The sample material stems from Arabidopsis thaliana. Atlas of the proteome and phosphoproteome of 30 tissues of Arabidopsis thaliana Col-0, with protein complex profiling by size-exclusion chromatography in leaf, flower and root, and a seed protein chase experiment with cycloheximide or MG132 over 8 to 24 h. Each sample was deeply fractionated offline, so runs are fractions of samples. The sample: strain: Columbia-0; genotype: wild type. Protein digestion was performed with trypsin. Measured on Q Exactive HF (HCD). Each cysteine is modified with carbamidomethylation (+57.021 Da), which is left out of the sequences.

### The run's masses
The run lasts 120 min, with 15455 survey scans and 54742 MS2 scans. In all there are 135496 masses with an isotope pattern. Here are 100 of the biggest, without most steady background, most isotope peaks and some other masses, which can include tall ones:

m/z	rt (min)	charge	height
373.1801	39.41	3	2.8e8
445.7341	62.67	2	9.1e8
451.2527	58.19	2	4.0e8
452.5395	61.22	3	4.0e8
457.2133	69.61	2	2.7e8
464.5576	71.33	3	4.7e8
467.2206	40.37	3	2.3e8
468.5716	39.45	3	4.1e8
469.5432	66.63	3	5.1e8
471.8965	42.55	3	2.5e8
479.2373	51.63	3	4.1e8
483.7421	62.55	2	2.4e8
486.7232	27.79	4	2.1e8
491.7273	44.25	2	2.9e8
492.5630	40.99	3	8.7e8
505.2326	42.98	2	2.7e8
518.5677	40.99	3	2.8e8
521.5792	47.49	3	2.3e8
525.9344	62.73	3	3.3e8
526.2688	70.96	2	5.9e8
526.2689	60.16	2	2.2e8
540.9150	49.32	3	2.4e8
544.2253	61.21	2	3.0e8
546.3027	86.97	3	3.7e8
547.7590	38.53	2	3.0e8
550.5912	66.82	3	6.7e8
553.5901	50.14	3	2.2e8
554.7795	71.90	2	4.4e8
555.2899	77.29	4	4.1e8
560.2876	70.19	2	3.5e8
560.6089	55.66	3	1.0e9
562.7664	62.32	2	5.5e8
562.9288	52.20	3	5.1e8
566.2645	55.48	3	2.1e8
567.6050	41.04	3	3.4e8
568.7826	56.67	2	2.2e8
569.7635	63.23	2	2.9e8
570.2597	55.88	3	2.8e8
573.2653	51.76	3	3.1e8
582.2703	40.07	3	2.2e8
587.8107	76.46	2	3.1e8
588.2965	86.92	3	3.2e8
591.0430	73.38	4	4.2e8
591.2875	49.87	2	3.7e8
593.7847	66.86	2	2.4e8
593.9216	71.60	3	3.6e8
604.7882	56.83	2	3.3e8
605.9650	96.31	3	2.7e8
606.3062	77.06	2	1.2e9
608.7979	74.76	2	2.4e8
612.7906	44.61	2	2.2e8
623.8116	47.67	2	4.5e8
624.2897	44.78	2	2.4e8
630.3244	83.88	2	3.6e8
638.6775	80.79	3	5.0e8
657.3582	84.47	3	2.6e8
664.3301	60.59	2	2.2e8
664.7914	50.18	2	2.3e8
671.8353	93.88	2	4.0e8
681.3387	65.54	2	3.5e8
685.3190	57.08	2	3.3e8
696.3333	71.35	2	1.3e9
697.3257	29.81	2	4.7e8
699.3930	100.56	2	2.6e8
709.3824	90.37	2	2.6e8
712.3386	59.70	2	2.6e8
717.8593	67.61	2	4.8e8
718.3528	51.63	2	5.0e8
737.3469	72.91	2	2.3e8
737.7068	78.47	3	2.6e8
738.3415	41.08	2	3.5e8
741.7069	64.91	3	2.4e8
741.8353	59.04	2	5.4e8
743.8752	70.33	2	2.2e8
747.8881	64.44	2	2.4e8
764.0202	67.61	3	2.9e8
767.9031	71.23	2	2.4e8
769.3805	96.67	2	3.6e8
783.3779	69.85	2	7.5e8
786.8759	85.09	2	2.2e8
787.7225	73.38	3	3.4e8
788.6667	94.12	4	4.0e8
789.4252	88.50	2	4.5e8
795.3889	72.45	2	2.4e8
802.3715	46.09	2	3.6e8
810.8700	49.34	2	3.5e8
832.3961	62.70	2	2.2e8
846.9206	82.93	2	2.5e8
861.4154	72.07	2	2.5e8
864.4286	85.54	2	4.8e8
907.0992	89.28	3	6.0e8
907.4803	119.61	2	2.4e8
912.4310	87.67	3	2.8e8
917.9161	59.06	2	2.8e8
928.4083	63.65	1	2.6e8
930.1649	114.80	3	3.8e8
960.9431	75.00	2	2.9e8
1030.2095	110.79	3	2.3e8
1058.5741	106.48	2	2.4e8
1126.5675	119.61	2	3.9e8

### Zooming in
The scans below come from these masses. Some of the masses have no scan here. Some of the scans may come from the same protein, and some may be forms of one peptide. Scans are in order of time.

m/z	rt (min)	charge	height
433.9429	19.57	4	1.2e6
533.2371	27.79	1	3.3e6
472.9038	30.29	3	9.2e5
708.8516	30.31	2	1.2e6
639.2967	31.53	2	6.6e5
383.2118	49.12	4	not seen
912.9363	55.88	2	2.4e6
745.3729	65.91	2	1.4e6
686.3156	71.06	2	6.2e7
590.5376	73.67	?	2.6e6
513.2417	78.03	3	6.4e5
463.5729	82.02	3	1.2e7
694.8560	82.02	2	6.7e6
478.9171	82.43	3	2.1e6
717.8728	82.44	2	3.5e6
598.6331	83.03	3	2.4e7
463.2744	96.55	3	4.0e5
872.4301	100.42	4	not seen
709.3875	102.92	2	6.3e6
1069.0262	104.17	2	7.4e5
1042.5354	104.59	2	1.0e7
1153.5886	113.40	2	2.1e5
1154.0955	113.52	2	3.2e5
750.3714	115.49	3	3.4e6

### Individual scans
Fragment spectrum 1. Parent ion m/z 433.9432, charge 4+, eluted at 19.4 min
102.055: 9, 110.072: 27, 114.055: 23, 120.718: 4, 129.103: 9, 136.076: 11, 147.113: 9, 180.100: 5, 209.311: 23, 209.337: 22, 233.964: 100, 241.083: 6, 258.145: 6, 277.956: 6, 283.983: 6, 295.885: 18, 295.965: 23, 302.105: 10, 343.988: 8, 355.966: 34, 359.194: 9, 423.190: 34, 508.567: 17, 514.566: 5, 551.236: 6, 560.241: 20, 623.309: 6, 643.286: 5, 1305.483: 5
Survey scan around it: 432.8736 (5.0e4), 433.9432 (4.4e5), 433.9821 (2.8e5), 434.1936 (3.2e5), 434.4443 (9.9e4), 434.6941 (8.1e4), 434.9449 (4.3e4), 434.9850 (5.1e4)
Possible sequences: {"TTGVMSYECDEATLR": 0.50}
From: Uncharacterized protein (A0MEF5), if the peptide is right
Identified fragments:
immonium E 102.055
immonium Y 136.076
b4 359.194

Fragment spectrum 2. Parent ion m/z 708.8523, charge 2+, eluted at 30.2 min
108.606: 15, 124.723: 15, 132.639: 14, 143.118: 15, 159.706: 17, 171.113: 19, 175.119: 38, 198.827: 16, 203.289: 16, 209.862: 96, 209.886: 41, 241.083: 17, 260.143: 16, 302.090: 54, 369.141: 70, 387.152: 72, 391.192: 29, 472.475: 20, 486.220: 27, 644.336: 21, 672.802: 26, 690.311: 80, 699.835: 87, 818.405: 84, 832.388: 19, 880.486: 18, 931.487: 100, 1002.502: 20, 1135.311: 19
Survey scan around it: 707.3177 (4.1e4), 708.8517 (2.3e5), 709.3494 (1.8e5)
Possible sequences: {"EEQVLKEEQER": 0.99}
From: E3 ubiquitin-protein ligase PRT1 (PRT1, Q8LBL5)
Identified fragments:
y1 175.119
b2-H2O 241.083
b3-H2O 369.141
b3 387.152
b4 486.220
y10^2 644.336
y5 690.311
y6 818.405
y7 931.487

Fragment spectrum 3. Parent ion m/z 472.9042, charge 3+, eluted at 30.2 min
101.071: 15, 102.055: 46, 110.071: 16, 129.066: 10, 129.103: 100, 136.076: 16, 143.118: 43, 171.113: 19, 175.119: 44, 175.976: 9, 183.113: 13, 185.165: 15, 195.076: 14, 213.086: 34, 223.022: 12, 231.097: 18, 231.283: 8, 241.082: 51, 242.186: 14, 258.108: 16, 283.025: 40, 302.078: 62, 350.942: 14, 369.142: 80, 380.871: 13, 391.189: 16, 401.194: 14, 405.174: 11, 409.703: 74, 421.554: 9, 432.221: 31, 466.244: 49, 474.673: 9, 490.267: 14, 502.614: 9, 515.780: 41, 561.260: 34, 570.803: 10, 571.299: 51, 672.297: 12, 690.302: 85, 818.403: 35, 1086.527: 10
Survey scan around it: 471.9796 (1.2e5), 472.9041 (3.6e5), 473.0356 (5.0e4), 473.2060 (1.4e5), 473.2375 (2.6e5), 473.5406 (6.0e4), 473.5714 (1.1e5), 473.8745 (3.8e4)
Same neutral mass as scan 2, in a different charge state and at about the same time. Shared peaks include scan 2's y1, y5 and y6.
Possible sequences: {"EEQVLKEEQER": 0.99}
From: E3 ubiquitin-protein ligase PRT1 (PRT1, Q8LBL5)
Identified fragments:
immonium Q 101.071
a1 102.055
y1 175.119
a2 231.097
b2-H2O 241.082
internal LK 242.186
internal EQ 258.108
b3-H2O 369.142
y6-NH3^2 401.194
y6^2 409.703
y3 432.221
y7^2 466.244
y8^2 515.780
y4 561.260
y9-H2O^2 570.803
y9-NH3^2 571.299
y5-H2O 672.297
y5 690.302
y6 818.403

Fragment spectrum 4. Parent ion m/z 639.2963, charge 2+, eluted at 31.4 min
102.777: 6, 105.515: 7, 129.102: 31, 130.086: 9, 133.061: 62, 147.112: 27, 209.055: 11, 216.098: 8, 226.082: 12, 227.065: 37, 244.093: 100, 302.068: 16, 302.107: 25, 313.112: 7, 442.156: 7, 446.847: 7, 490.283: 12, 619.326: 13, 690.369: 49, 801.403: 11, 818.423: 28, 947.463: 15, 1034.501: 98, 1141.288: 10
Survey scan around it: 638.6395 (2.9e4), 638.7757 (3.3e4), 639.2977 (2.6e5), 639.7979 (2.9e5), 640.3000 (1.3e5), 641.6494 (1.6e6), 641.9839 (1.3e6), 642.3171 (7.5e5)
Possible sequences: {"DQSEQAETEIK": 0.99}
From: Protein NETWORKED 1B (NET1B, F4JIF4)
Identified fragments:
y1-H2O 129.102
y1-NH3 130.086
y1 147.112
a2 216.098
b2-H2O 226.082
b2-NH3 227.065
b2 244.093
b3-H2O 313.112
b4-H2O 442.156
y4 490.283
y5 619.326
y6 690.369
y7-NH3 801.403
y7 818.423
y8 947.463
y9 1034.501

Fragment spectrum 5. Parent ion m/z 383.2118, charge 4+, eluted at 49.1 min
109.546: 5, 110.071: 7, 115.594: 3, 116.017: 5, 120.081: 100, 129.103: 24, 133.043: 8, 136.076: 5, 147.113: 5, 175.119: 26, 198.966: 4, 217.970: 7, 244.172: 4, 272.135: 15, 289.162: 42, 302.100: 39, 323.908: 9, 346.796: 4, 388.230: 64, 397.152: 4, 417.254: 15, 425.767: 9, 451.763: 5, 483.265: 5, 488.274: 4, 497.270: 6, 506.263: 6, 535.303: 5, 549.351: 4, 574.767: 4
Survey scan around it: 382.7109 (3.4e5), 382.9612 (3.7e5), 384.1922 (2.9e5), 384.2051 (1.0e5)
Possible sequences: {"KIIGHGINCFVNR isolated at M+2": 0.99}
From: T-complex protein 1 subunit beta (CCT2, Q940P8)
Identified fragments:
immonium H 110.071
immonium F 120.081
immonium C(cam) 133.043
y1 175.119
y2-NH3 272.135
y2 289.162
y3 388.230
b8^2 417.254
b9^2 497.270
y4 535.303
b5 549.351

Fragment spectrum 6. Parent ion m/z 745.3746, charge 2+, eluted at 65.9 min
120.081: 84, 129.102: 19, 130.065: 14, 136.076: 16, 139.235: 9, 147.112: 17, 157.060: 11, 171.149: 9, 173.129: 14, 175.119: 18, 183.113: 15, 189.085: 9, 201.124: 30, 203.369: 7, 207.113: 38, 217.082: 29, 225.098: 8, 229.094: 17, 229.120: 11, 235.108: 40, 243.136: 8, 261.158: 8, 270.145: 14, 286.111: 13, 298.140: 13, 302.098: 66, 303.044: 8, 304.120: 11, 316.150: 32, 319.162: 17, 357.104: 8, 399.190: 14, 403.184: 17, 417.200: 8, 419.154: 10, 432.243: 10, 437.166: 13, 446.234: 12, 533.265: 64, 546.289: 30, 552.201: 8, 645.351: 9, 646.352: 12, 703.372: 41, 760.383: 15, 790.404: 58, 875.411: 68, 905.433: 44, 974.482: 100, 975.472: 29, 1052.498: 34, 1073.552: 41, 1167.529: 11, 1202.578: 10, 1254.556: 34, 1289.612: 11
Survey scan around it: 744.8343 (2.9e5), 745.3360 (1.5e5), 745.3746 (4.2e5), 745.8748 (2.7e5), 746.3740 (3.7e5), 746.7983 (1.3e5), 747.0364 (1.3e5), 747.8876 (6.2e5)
Possible sequences: {"LSSEVVDDVNLDGK": 0.99}
From: Oxysterol-binding protein-related protein 1D (ORP1D, Q9SAF0)
Identified fragments:
y1-H2O 129.102
y1 147.112
a2 173.129
b2-H2O 183.113
b2 201.124
b3-H2O 270.145
internal SEV-H2O 298.140
internal SEV 316.150
y3 319.162
b4-H2O 399.190
internal SSEV 403.184
b4 417.200
y4 432.243
y5 546.289
y6 645.351
y7 760.383
y8 875.411
y9 974.482
y10 1073.552
y11 1202.578
y12 1289.612
Likely co-fragmented peptide: FSSDFDSGISAAER, charge 2, m/z 744.83; its peaks: y1 175.119, b2 235.108, b4 437.166, y4 446.234, y5 533.265, y6 646.352, y7 703.372, y8 790.404, y9 905.433, y10 1052.498, y11 1167.529, y12 1254.556

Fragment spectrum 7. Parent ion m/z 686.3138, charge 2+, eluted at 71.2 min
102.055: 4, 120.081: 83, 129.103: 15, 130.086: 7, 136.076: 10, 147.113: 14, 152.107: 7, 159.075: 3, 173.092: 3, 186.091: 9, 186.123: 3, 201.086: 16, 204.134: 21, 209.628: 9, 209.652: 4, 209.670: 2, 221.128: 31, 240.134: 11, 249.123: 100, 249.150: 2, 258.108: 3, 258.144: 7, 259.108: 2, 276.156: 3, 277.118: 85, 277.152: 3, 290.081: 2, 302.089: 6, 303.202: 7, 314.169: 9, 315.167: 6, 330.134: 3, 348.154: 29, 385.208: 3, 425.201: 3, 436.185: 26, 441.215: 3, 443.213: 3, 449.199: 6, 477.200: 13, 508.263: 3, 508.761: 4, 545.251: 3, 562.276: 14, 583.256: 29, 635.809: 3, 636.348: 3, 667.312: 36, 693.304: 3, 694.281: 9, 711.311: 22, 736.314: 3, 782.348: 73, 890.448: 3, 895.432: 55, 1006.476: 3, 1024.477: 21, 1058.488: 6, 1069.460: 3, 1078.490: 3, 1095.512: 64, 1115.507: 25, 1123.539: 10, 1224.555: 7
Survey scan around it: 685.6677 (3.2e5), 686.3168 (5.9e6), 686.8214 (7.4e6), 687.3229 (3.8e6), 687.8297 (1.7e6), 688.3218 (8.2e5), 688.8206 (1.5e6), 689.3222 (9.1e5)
Possible sequences: {"FEAELAQFCEK": 0.99}
From: Arginine-aspartate-rich RNA binding protein-like (LUC7RL, P94088)
Identified fragments:
immonium E 102.055
immonium F 120.081
y1-H2O 129.103
y1-NH3 130.086
y1 147.113
internal EA-CO 173.092
internal EA 201.086
a2 249.123
y2-H2O 258.144
b2-H2O 259.108
y2 276.156
b2 277.118
internal CE 290.081
internal AEL 314.169
b3 348.154
internal AELA 385.208
y3 436.185
internal EAEL 443.213
a4 449.199
b4 477.200
y4 583.256
y5-H2O 693.304
y5-NH3 694.281
y5 711.311
y6 782.348
y7 895.432
y8 1024.477
y9-NH3 1078.490
y9 1095.512
y10 1224.555
Likely co-fragmented peptide: TFDDKEWFVGK, charge 2, m/z 686.34; its peaks: y2 204.134, y3 303.202, y5 636.348, b6 736.314, b8 1069.460, y9 1123.539

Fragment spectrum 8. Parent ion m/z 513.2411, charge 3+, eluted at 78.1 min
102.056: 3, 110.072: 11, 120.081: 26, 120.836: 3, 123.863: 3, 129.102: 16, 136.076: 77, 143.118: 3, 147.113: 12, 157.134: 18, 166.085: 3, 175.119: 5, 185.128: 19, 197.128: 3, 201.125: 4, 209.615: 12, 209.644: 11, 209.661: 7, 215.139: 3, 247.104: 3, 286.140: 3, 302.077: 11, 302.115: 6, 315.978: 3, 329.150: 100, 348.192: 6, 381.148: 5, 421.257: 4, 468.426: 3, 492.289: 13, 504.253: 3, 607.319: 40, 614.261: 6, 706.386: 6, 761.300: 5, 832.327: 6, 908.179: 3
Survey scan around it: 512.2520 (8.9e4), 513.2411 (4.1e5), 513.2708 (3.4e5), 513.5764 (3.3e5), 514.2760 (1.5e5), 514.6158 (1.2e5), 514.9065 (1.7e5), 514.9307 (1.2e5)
Possible sequences: {"EHFAEM[+15.9949]AVDAVFR": 0.99}
From: T-complex protein 1 subunit beta (CCT2, Q940P8)
Identified fragments:
a1 102.056
immonium H 110.072
immonium F 120.081
y1 175.119
internal AVD 286.140
b6^2 381.148
y3 421.257
y4 492.289
y5 607.319
b5 614.261
y6 706.386
b6 761.300
b7 832.327

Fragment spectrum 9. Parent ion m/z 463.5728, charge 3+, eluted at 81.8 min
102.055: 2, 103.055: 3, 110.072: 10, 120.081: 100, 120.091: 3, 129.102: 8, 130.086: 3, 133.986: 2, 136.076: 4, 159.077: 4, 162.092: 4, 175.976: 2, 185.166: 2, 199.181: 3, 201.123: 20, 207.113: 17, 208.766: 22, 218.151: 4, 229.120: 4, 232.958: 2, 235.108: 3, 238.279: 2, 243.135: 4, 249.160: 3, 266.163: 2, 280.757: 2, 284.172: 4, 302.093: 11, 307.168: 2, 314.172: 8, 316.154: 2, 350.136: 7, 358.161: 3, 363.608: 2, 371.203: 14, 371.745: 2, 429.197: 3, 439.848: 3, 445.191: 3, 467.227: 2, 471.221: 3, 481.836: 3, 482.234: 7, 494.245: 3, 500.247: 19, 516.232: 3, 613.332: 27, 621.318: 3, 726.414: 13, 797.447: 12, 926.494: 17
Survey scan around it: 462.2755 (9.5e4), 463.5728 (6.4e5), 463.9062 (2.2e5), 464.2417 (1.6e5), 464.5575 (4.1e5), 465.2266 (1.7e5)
Possible sequences: {"FSDIEALIESHK": 0.99}
From: Pentatricopeptide repeat-containing protein At2g18520, mitochondrial (At2g18520, Q9ZU67)
Identified fragments:
immonium E 102.055
immonium H 110.072
immonium F 120.081
y1-H2O 129.102
y1-NH3 130.086
internal DI-CO 201.123
a2 207.113
internal DI 229.120
b2 235.108
internal IE 243.135
y2-H2O 266.163
y2 284.172
y5^2 307.168
internal IEA 314.172
b3 350.136
internal DIE 358.161
y3 371.203
internal DIEA 429.197
internal SDIE 445.191
internal IESH 467.227
y4-H2O 482.234
y4 500.247
y5 613.332
y11^2 621.318
y6 726.414
y7 797.447
y8 926.494

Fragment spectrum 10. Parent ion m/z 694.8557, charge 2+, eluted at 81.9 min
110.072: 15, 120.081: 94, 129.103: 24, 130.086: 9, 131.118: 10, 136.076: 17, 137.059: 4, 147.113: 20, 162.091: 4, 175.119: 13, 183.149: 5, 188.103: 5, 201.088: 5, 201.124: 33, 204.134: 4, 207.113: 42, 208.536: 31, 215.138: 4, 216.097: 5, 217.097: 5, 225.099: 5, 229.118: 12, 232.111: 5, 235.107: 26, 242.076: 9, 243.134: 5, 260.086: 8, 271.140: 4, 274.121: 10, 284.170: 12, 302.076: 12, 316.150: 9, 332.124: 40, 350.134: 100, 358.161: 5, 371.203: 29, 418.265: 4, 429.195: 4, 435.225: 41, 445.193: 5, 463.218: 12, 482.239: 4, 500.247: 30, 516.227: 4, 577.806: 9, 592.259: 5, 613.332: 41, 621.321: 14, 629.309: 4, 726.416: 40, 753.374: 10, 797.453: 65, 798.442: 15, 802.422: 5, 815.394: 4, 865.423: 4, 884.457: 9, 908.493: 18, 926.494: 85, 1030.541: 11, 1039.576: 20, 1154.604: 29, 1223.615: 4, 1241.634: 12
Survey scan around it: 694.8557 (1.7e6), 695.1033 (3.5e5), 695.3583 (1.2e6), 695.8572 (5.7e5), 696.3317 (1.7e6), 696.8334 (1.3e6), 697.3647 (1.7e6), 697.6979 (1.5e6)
The same neutral mass as scan 9, at another charge and at about the same time. The peaks in common include that scan's y2, y3, y4, y5, y6, y7, y8 and y11^2.
Possible sequences: {"FSDIEALIESHK": 0.99}
From: Pentatricopeptide repeat-containing protein At2g18520, mitochondrial (At2g18520, Q9ZU67)
Identified fragments:
immonium H 110.072
immonium F 120.081
y1-H2O 129.103
y1-NH3 130.086
y1 147.113
internal EA 201.088
internal DI-CO 201.124
a2 207.113
internal IE-CO 215.138
b2-H2O 217.097
internal SH 225.099
internal DI 229.118
b2 235.107
internal IE 243.134
y2 284.170
internal SDI 316.150
b3-H2O 332.124
b3 350.134
internal DIE 358.161
y3 371.203
internal DIEA 429.195
a4 435.225
internal SDIE 445.193
b4 463.218
y4-H2O 482.239
y4 500.247
y10^2 577.806
b5 592.259
y5 613.332
y11^2 621.321
y6 726.416
y7 797.453
y8 926.494
y9 1039.576
y10 1154.604
y11-H2O 1223.615
y11 1241.634

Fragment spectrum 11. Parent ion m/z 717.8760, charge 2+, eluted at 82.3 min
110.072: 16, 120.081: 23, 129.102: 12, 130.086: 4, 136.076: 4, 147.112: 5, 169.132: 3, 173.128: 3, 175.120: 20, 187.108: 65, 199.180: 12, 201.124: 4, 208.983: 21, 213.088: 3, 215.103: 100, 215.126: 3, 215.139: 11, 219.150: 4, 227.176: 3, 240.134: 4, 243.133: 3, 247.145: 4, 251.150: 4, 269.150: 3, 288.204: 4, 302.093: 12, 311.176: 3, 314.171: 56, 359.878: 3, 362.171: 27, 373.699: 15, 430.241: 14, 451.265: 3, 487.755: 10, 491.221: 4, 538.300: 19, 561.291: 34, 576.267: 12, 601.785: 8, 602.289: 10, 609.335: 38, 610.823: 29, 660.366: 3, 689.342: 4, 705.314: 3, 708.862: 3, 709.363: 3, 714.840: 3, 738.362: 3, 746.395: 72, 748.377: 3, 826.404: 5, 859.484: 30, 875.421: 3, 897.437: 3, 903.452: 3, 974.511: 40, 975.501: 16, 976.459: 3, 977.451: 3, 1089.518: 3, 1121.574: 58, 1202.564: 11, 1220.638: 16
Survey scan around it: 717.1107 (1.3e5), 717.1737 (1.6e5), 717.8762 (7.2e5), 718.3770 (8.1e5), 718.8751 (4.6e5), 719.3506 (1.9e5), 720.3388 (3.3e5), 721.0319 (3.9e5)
Possible sequences: {"DVVFDIHASYLR": 0.90}
From: Uncharacterized protein (AXX17_At3g41190, A0A178VHX8)
Identified fragments:
immonium H 110.072
immonium F 120.081
immonium Y 136.076
y1 175.120
a2 187.108
b2 215.103
internal VF-CO 219.150
internal VF 247.145
internal IH 251.150
y2 288.204
b3 314.171
internal VFD 362.171
y6^2 373.699
y7^2 430.241
y3 451.265
y8^2 487.755
y4 538.300
y9^2 561.291
b5 576.267
y5 609.335
y10^2 610.823
y11^2 660.366
b6 689.342
precursor-H2O^2 708.862
precursor-NH3^2 709.363
y6 746.395
b7 826.404
y7 859.484
b8 897.437
y8 974.511
y9 1121.574
y10 1220.638

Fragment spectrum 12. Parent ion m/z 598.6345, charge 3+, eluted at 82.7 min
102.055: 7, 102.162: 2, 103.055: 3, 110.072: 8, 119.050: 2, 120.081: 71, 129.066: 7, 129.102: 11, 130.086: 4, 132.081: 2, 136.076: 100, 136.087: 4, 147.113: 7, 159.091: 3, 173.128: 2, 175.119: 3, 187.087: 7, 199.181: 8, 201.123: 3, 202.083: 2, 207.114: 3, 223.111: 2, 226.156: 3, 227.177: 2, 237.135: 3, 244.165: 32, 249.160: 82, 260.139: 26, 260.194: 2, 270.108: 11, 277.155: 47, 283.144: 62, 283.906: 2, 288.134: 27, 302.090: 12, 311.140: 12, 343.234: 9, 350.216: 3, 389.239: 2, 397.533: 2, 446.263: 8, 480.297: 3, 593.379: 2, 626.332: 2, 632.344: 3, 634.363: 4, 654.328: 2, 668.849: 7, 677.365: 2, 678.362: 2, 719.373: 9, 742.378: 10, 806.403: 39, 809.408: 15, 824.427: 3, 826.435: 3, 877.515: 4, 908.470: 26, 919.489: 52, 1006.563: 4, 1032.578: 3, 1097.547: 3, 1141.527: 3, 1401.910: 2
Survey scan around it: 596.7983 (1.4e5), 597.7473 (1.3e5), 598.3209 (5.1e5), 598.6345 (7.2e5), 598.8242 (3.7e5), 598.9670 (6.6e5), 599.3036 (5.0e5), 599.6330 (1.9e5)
Possible sequences: {"FYFSNEENGLLHVPK": 0.99}
From: ER membrane protein complex subunit 3 (At4g12590, Q9SU27)
Identified fragments:
immonium E 102.055
immonium H 110.072
immonium F 120.081
y1-H2O 129.102
y1-NH3 130.086
immonium Y 136.076
y1 147.113
internal LL-CO 199.181
internal SN 202.083
y2-H2O 226.156
internal LL 227.177
internal HV 237.135
y2 244.165
a2 283.144
b2 311.140
y3 343.234
internal LHV 350.216
y4 480.297
y5 593.379
y12^2 668.849
y13^2 742.378
y8 877.515
y9 1006.563
Likely co-fragmented peptide: YLISSWGIEK, charge 2, m/z 598.32; its peaks: b2 277.155, y3 389.239, y4 446.263, y5 632.344, y6 719.373, y7 806.403, y8 919.489, y9 1032.578

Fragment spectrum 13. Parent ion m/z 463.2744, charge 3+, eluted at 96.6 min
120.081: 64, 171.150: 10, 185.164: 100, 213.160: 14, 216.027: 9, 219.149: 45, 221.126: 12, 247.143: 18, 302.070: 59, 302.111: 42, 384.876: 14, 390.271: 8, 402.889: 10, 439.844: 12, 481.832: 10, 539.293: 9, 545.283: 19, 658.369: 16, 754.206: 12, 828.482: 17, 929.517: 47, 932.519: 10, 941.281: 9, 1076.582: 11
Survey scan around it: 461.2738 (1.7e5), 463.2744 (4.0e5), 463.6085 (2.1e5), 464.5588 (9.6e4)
Possible sequences: {"IVVFTGLLNHFK": 0.99}
From: Mitochondrial metalloendopeptidase OMA1 (OMA1, Q9FLI5)
Identified fragments:
immonium F 120.081
a2 185.164
b2 213.160
internal VF-CO 219.149
internal VF 247.143
y4 545.283
y5 658.369
y7 828.482
y8 929.517
y9 1076.582

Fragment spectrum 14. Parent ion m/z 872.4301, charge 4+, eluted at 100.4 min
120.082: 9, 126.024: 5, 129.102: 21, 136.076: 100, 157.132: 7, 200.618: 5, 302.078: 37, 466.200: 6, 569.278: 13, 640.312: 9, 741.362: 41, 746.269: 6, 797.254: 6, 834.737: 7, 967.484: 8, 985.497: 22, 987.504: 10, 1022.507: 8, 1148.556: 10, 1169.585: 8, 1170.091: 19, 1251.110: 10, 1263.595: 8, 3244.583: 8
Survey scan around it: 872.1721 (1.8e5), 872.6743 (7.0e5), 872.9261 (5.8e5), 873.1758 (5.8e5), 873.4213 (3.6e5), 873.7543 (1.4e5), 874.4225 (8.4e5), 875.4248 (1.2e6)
Possible sequences: {"VKELMEEMSSVGLKPDTVSYNYLMTAYCVK isolated at M+1": 0.60}
From: Pentatricopeptide repeat-containing protein At2g18520, mitochondrial (At2g18520, Q9ZU67), if the peptide is right
Identified fragments:
y1-H2O 129.102
immonium Y 136.076
y4 569.278
y5 640.312
y6 741.362
y8-H2O 967.484
y8 985.497
b18^2 987.504
b19-NH3^2 1022.507
y9 1148.556
b21^2 1169.585
b21^2 iso1 1170.091
b22^2 1251.110
b11 1263.595

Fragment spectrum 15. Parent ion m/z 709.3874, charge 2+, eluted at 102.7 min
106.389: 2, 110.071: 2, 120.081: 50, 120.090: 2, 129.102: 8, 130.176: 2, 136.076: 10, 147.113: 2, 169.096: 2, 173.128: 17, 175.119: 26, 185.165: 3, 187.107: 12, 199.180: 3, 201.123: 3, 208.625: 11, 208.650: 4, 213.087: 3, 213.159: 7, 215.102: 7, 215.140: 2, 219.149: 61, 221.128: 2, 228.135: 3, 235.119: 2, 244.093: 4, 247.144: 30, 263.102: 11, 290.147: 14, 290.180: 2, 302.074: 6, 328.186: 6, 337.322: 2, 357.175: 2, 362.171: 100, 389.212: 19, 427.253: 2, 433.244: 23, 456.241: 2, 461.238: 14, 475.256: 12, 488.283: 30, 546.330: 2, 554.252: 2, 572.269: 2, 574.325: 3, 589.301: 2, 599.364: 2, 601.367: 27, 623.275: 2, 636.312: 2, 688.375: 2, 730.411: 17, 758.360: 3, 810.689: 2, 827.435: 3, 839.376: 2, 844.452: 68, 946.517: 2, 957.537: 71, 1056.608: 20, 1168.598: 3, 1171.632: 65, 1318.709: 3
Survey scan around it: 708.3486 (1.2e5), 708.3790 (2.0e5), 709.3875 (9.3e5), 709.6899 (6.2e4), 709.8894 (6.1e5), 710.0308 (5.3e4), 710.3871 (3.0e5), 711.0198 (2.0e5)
Possible sequences: {"VFDVLNEIVVDR": 0.99}
From: NAD kinase 2, chloroplastic (NADK2, Q9C5W3)
Identified fragments:
immonium F 120.081
y1 175.119
internal VL-CO 185.165
internal DV-CO 187.107
internal VL 213.159
internal DV 215.102
a2 219.149
internal LN 228.135
internal NE 244.093
b2 247.144
internal FD 263.102
y2 290.147
internal DVL 328.186
internal LNE 357.175
b3 362.171
y3 389.212
internal IVVD 427.253
a4 433.244
b4 461.238
internal FDVL 475.256
y4 488.283
a5 546.330
b5 574.325
y5 601.367
b6 688.375
y6 730.411
y7-NH3 827.435
y7 844.452
y8 957.537
y9 1056.608
y10 1171.632
y11 1318.709

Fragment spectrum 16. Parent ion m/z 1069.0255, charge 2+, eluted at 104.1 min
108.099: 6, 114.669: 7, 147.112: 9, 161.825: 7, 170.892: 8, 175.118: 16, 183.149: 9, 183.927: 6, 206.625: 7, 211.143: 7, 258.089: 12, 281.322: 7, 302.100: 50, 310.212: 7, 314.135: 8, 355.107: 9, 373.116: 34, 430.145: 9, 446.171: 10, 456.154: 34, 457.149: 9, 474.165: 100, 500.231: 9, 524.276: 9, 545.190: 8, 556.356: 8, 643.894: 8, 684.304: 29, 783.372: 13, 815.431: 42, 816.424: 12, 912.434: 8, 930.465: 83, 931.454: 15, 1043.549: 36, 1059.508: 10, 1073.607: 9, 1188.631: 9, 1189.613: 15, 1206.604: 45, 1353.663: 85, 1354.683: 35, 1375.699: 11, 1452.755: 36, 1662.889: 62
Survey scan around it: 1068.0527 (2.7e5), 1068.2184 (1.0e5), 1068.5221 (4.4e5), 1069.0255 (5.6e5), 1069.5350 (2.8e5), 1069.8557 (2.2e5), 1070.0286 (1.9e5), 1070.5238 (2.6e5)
Possible sequences: {"CPDTPIVFYIN[+0.9840]GNGGLLER isolated at M+1": 0.85}
From: Uroporphyrinogen decarboxylase 1, chloroplastic (HEME1, Q93ZB6)
Identified fragments:
y1 175.118
internal PI-CO 183.149
internal PI 211.143
b2 258.089
internal PIV 310.212
internal PDT 314.135
b3-H2O 355.107
b3 373.116
a4 446.171
b4-H2O 456.154
b4 474.165
b6 684.304
b7 783.372
y8 815.431
b8-H2O 912.434
y9 930.465
y17-NH3^2 931.454
y10 1043.549
precursor-H2O^2 1059.508
b10 1206.604
y12 1353.663
y13 1452.755
y15 1662.889

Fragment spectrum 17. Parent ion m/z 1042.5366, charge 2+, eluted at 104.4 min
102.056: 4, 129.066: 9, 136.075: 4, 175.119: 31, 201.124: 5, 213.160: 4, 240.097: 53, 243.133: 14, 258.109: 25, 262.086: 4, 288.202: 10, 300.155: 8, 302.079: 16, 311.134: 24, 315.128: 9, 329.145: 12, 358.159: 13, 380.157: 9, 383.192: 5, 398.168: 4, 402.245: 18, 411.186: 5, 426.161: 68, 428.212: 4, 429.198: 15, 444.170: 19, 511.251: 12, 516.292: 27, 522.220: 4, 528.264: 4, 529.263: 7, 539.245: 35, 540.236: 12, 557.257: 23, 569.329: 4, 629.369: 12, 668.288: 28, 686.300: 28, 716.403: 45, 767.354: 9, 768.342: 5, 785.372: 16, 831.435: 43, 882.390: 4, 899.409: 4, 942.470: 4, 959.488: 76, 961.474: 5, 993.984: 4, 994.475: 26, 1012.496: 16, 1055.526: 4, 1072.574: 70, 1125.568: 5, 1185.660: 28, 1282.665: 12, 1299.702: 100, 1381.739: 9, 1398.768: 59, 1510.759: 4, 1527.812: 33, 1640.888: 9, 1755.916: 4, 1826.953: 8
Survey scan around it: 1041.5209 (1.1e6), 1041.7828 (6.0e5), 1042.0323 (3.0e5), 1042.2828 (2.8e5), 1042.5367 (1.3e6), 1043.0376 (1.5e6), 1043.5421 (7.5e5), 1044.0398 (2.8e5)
Possible sequences: {"EQADLEVNLLQDSLNNIR": 0.99}
From: Prefoldin subunit 5 (PFD5, P57742)
Identified fragments:
a1 102.056
y1 175.119
internal SL 201.124
b2-H2O 240.097
internal LE 243.133
b2 258.109
y2 288.202
internal ADL 300.155
b3-H2O 311.134
internal QAD 315.128
b3 329.145
internal DLE 358.159
y3 402.245
b4-H2O 426.161
internal QADL 428.212
internal ADLE 429.198
b4 444.170
y4 516.292
a5 529.263
b5-H2O 539.245
b5-NH3 540.236
b5 557.257
y5 629.369
b6-H2O 668.288
b6 686.300
y6 716.403
b7-H2O 767.354
b7-NH3 768.342
b7 785.372
y7 831.435
b8-NH3 882.390
b8 899.409
y8-NH3 942.470
y8 959.488
b9-H2O 994.475
b9 1012.496
y9 1072.574
b10 1125.568
y10 1185.660
y11-NH3 1282.665
y11 1299.702
y12-NH3 1381.739
y12 1398.768
y13 1527.812
y14 1640.888
y15 1755.916
y16 1826.953

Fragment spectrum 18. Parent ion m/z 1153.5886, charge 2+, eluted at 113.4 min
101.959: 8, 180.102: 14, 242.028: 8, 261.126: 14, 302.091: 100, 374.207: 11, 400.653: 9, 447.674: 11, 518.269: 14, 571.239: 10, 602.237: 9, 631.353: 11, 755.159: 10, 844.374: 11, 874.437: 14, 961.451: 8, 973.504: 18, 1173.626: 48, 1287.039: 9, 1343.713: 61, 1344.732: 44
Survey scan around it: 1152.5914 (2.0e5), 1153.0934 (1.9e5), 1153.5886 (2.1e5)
Possible sequences: {"LM[+15.9949]LETEEVGISIVQDLSQQR isolated at M+2": 0.90}
From: Vesicle transport v-SNARE 12 (VTI12, Q9SEL5)
Identified fragments:
b2 261.126
b3 374.207
y4 518.269
y5 631.353
b7-H2O 844.374
y7 874.437
b8 961.451
y8 973.504
y10 1173.626
y12 1343.713

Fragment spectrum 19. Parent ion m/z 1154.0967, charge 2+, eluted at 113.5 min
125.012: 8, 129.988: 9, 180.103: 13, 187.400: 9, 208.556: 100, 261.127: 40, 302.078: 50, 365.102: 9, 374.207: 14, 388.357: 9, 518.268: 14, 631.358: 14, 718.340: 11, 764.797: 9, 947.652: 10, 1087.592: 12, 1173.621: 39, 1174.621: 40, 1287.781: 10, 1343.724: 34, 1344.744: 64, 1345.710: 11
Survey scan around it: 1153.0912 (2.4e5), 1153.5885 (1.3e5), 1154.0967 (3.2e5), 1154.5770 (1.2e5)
Possible sequences: {"LM[+15.9949]LETEEVGISIVQDLSQQR isolated at M+3": 0.90}
From: Vesicle transport v-SNARE 12 (VTI12, Q9SEL5)
Identified fragments:
b2 261.127
b3 374.207
y4 518.268
y5 631.358
y10 1173.621
y10 iso1 1174.621
y12 1343.724

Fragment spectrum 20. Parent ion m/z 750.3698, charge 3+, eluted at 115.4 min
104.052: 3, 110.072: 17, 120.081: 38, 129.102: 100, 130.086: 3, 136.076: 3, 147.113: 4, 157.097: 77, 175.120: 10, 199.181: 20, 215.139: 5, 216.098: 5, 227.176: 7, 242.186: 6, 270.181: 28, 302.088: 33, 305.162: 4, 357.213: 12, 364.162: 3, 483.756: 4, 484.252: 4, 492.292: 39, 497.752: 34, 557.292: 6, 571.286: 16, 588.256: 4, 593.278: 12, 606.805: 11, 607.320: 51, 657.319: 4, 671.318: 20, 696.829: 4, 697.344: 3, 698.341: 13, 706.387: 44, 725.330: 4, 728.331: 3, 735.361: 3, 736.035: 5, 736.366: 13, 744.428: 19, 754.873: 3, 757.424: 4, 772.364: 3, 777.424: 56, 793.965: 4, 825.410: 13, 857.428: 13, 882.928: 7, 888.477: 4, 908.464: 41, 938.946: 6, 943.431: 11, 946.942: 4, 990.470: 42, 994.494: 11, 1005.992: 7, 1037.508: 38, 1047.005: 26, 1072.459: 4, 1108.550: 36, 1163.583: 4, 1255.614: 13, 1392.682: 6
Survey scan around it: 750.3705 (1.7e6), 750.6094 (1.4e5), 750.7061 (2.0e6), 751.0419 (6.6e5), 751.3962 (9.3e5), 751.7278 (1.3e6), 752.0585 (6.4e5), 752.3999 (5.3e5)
Against scan 8, the neutral mass is about 711.39 Da heavier. Shared peaks include scan 8's y1, y4, y5 and y6.
Possible sequences: {"[+43.0058]-ILSQDKEHFAEMAVDAVFR": 0.85}
From: T-complex protein 1 subunit beta (CCT2, Q940P8)
Identified fragments:
immonium M 104.052
immonium H 110.072
immonium F 120.081
a1 129.102
b1 157.097
y1 175.120
internal SQ 216.098
a2 242.186
b2 270.181
y2-NH3 305.162
b3 357.213
y4 492.292
b8^2 497.752
b9^2 571.286
b10^2 606.805
y5 607.320
b11^2 671.318
y18^3 698.341
y6 706.387
b12-NH3^2 728.331
b13^2 772.364
y7 777.424
y14^2 825.410
b7 857.428
y15^2 882.928
y8 908.464
y16^2 946.942
y17^2 990.470
b8 994.494
y9 1037.508
y18^2 1047.005
y10 1108.550
y11 1255.614
y12 1392.682

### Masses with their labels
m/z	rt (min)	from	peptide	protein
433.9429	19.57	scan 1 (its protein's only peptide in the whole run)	TTGVMSYECDEATLR (uncertain)	Uncharacterized protein (A0MEF5), if the peptide is right (rests on one peptide)
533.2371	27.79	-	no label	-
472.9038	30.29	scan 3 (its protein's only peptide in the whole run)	EEQVLKEEQER	PRT1 (rests on one peptide)
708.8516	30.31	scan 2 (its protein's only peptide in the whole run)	EEQVLKEEQER	PRT1 (rests on one peptide)
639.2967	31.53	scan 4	DQSEQAETEIK	NET1B
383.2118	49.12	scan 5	KIIGHGINCFVNR isolated at M+2	CCT2
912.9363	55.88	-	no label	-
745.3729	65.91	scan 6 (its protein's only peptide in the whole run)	LSSEVVDDVNLDGK	ORP1D (rests on one peptide)
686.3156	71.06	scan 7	FEAELAQFCEK	LUC7RL
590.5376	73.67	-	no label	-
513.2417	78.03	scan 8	EHFAEM[+15.9949]AVDAVFR	CCT2
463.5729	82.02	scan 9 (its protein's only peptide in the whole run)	FSDIEALIESHK	At2g18520 (rests on one peptide)
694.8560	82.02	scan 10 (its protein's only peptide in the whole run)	FSDIEALIESHK	At2g18520 (rests on one peptide)
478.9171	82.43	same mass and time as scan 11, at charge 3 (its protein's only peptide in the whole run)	DVVFDIHASYLR	Uncharacterized protein (A0A178VHX8) (rests on one peptide)
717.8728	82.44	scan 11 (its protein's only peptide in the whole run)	DVVFDIHASYLR	Uncharacterized protein (A0A178VHX8) (rests on one peptide)
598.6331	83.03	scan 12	FYFSNEENGLLHVPK	ER membrane protein complex subunit 3 (Q9SU27)
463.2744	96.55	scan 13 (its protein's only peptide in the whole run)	IVVFTGLLNHFK	OMA1 (rests on one peptide)
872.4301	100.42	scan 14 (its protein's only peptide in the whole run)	VKELMEEMSSVGLKPDTVSYNYLMTAYCVK isolated at M+1 (uncertain)	At2g18520, if the peptide is right (rests on one peptide)
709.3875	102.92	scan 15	VFDVLNEIVVDR	NADK2
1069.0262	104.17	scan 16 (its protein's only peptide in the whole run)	CPDTPIVFYIN[+0.9840]GNGGLLER isolated at M+1	HEME1 (rests on one peptide)
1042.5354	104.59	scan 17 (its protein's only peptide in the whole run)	EQADLEVNLLQDSLNNIR	PFD5 (rests on one peptide)
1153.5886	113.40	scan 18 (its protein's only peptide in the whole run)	LM[+15.9949]LETEEVGISIVQDLSQQR isolated at M+2	VTI12 (rests on one peptide)
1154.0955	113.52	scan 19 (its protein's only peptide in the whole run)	LM[+15.9949]LETEEVGISIVQDLSQQR isolated at M+3	VTI12 (rests on one peptide)
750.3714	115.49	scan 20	[+43.0058]-ILSQDKEHFAEMAVDAVFR	CCT2

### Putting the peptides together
- Scans 5, 8 and 20: 3 peptides of T-complex protein 1 subunit beta (CCT2, Q940P8). These scans cover residues 166-184 and 276-288 of its 527 residues.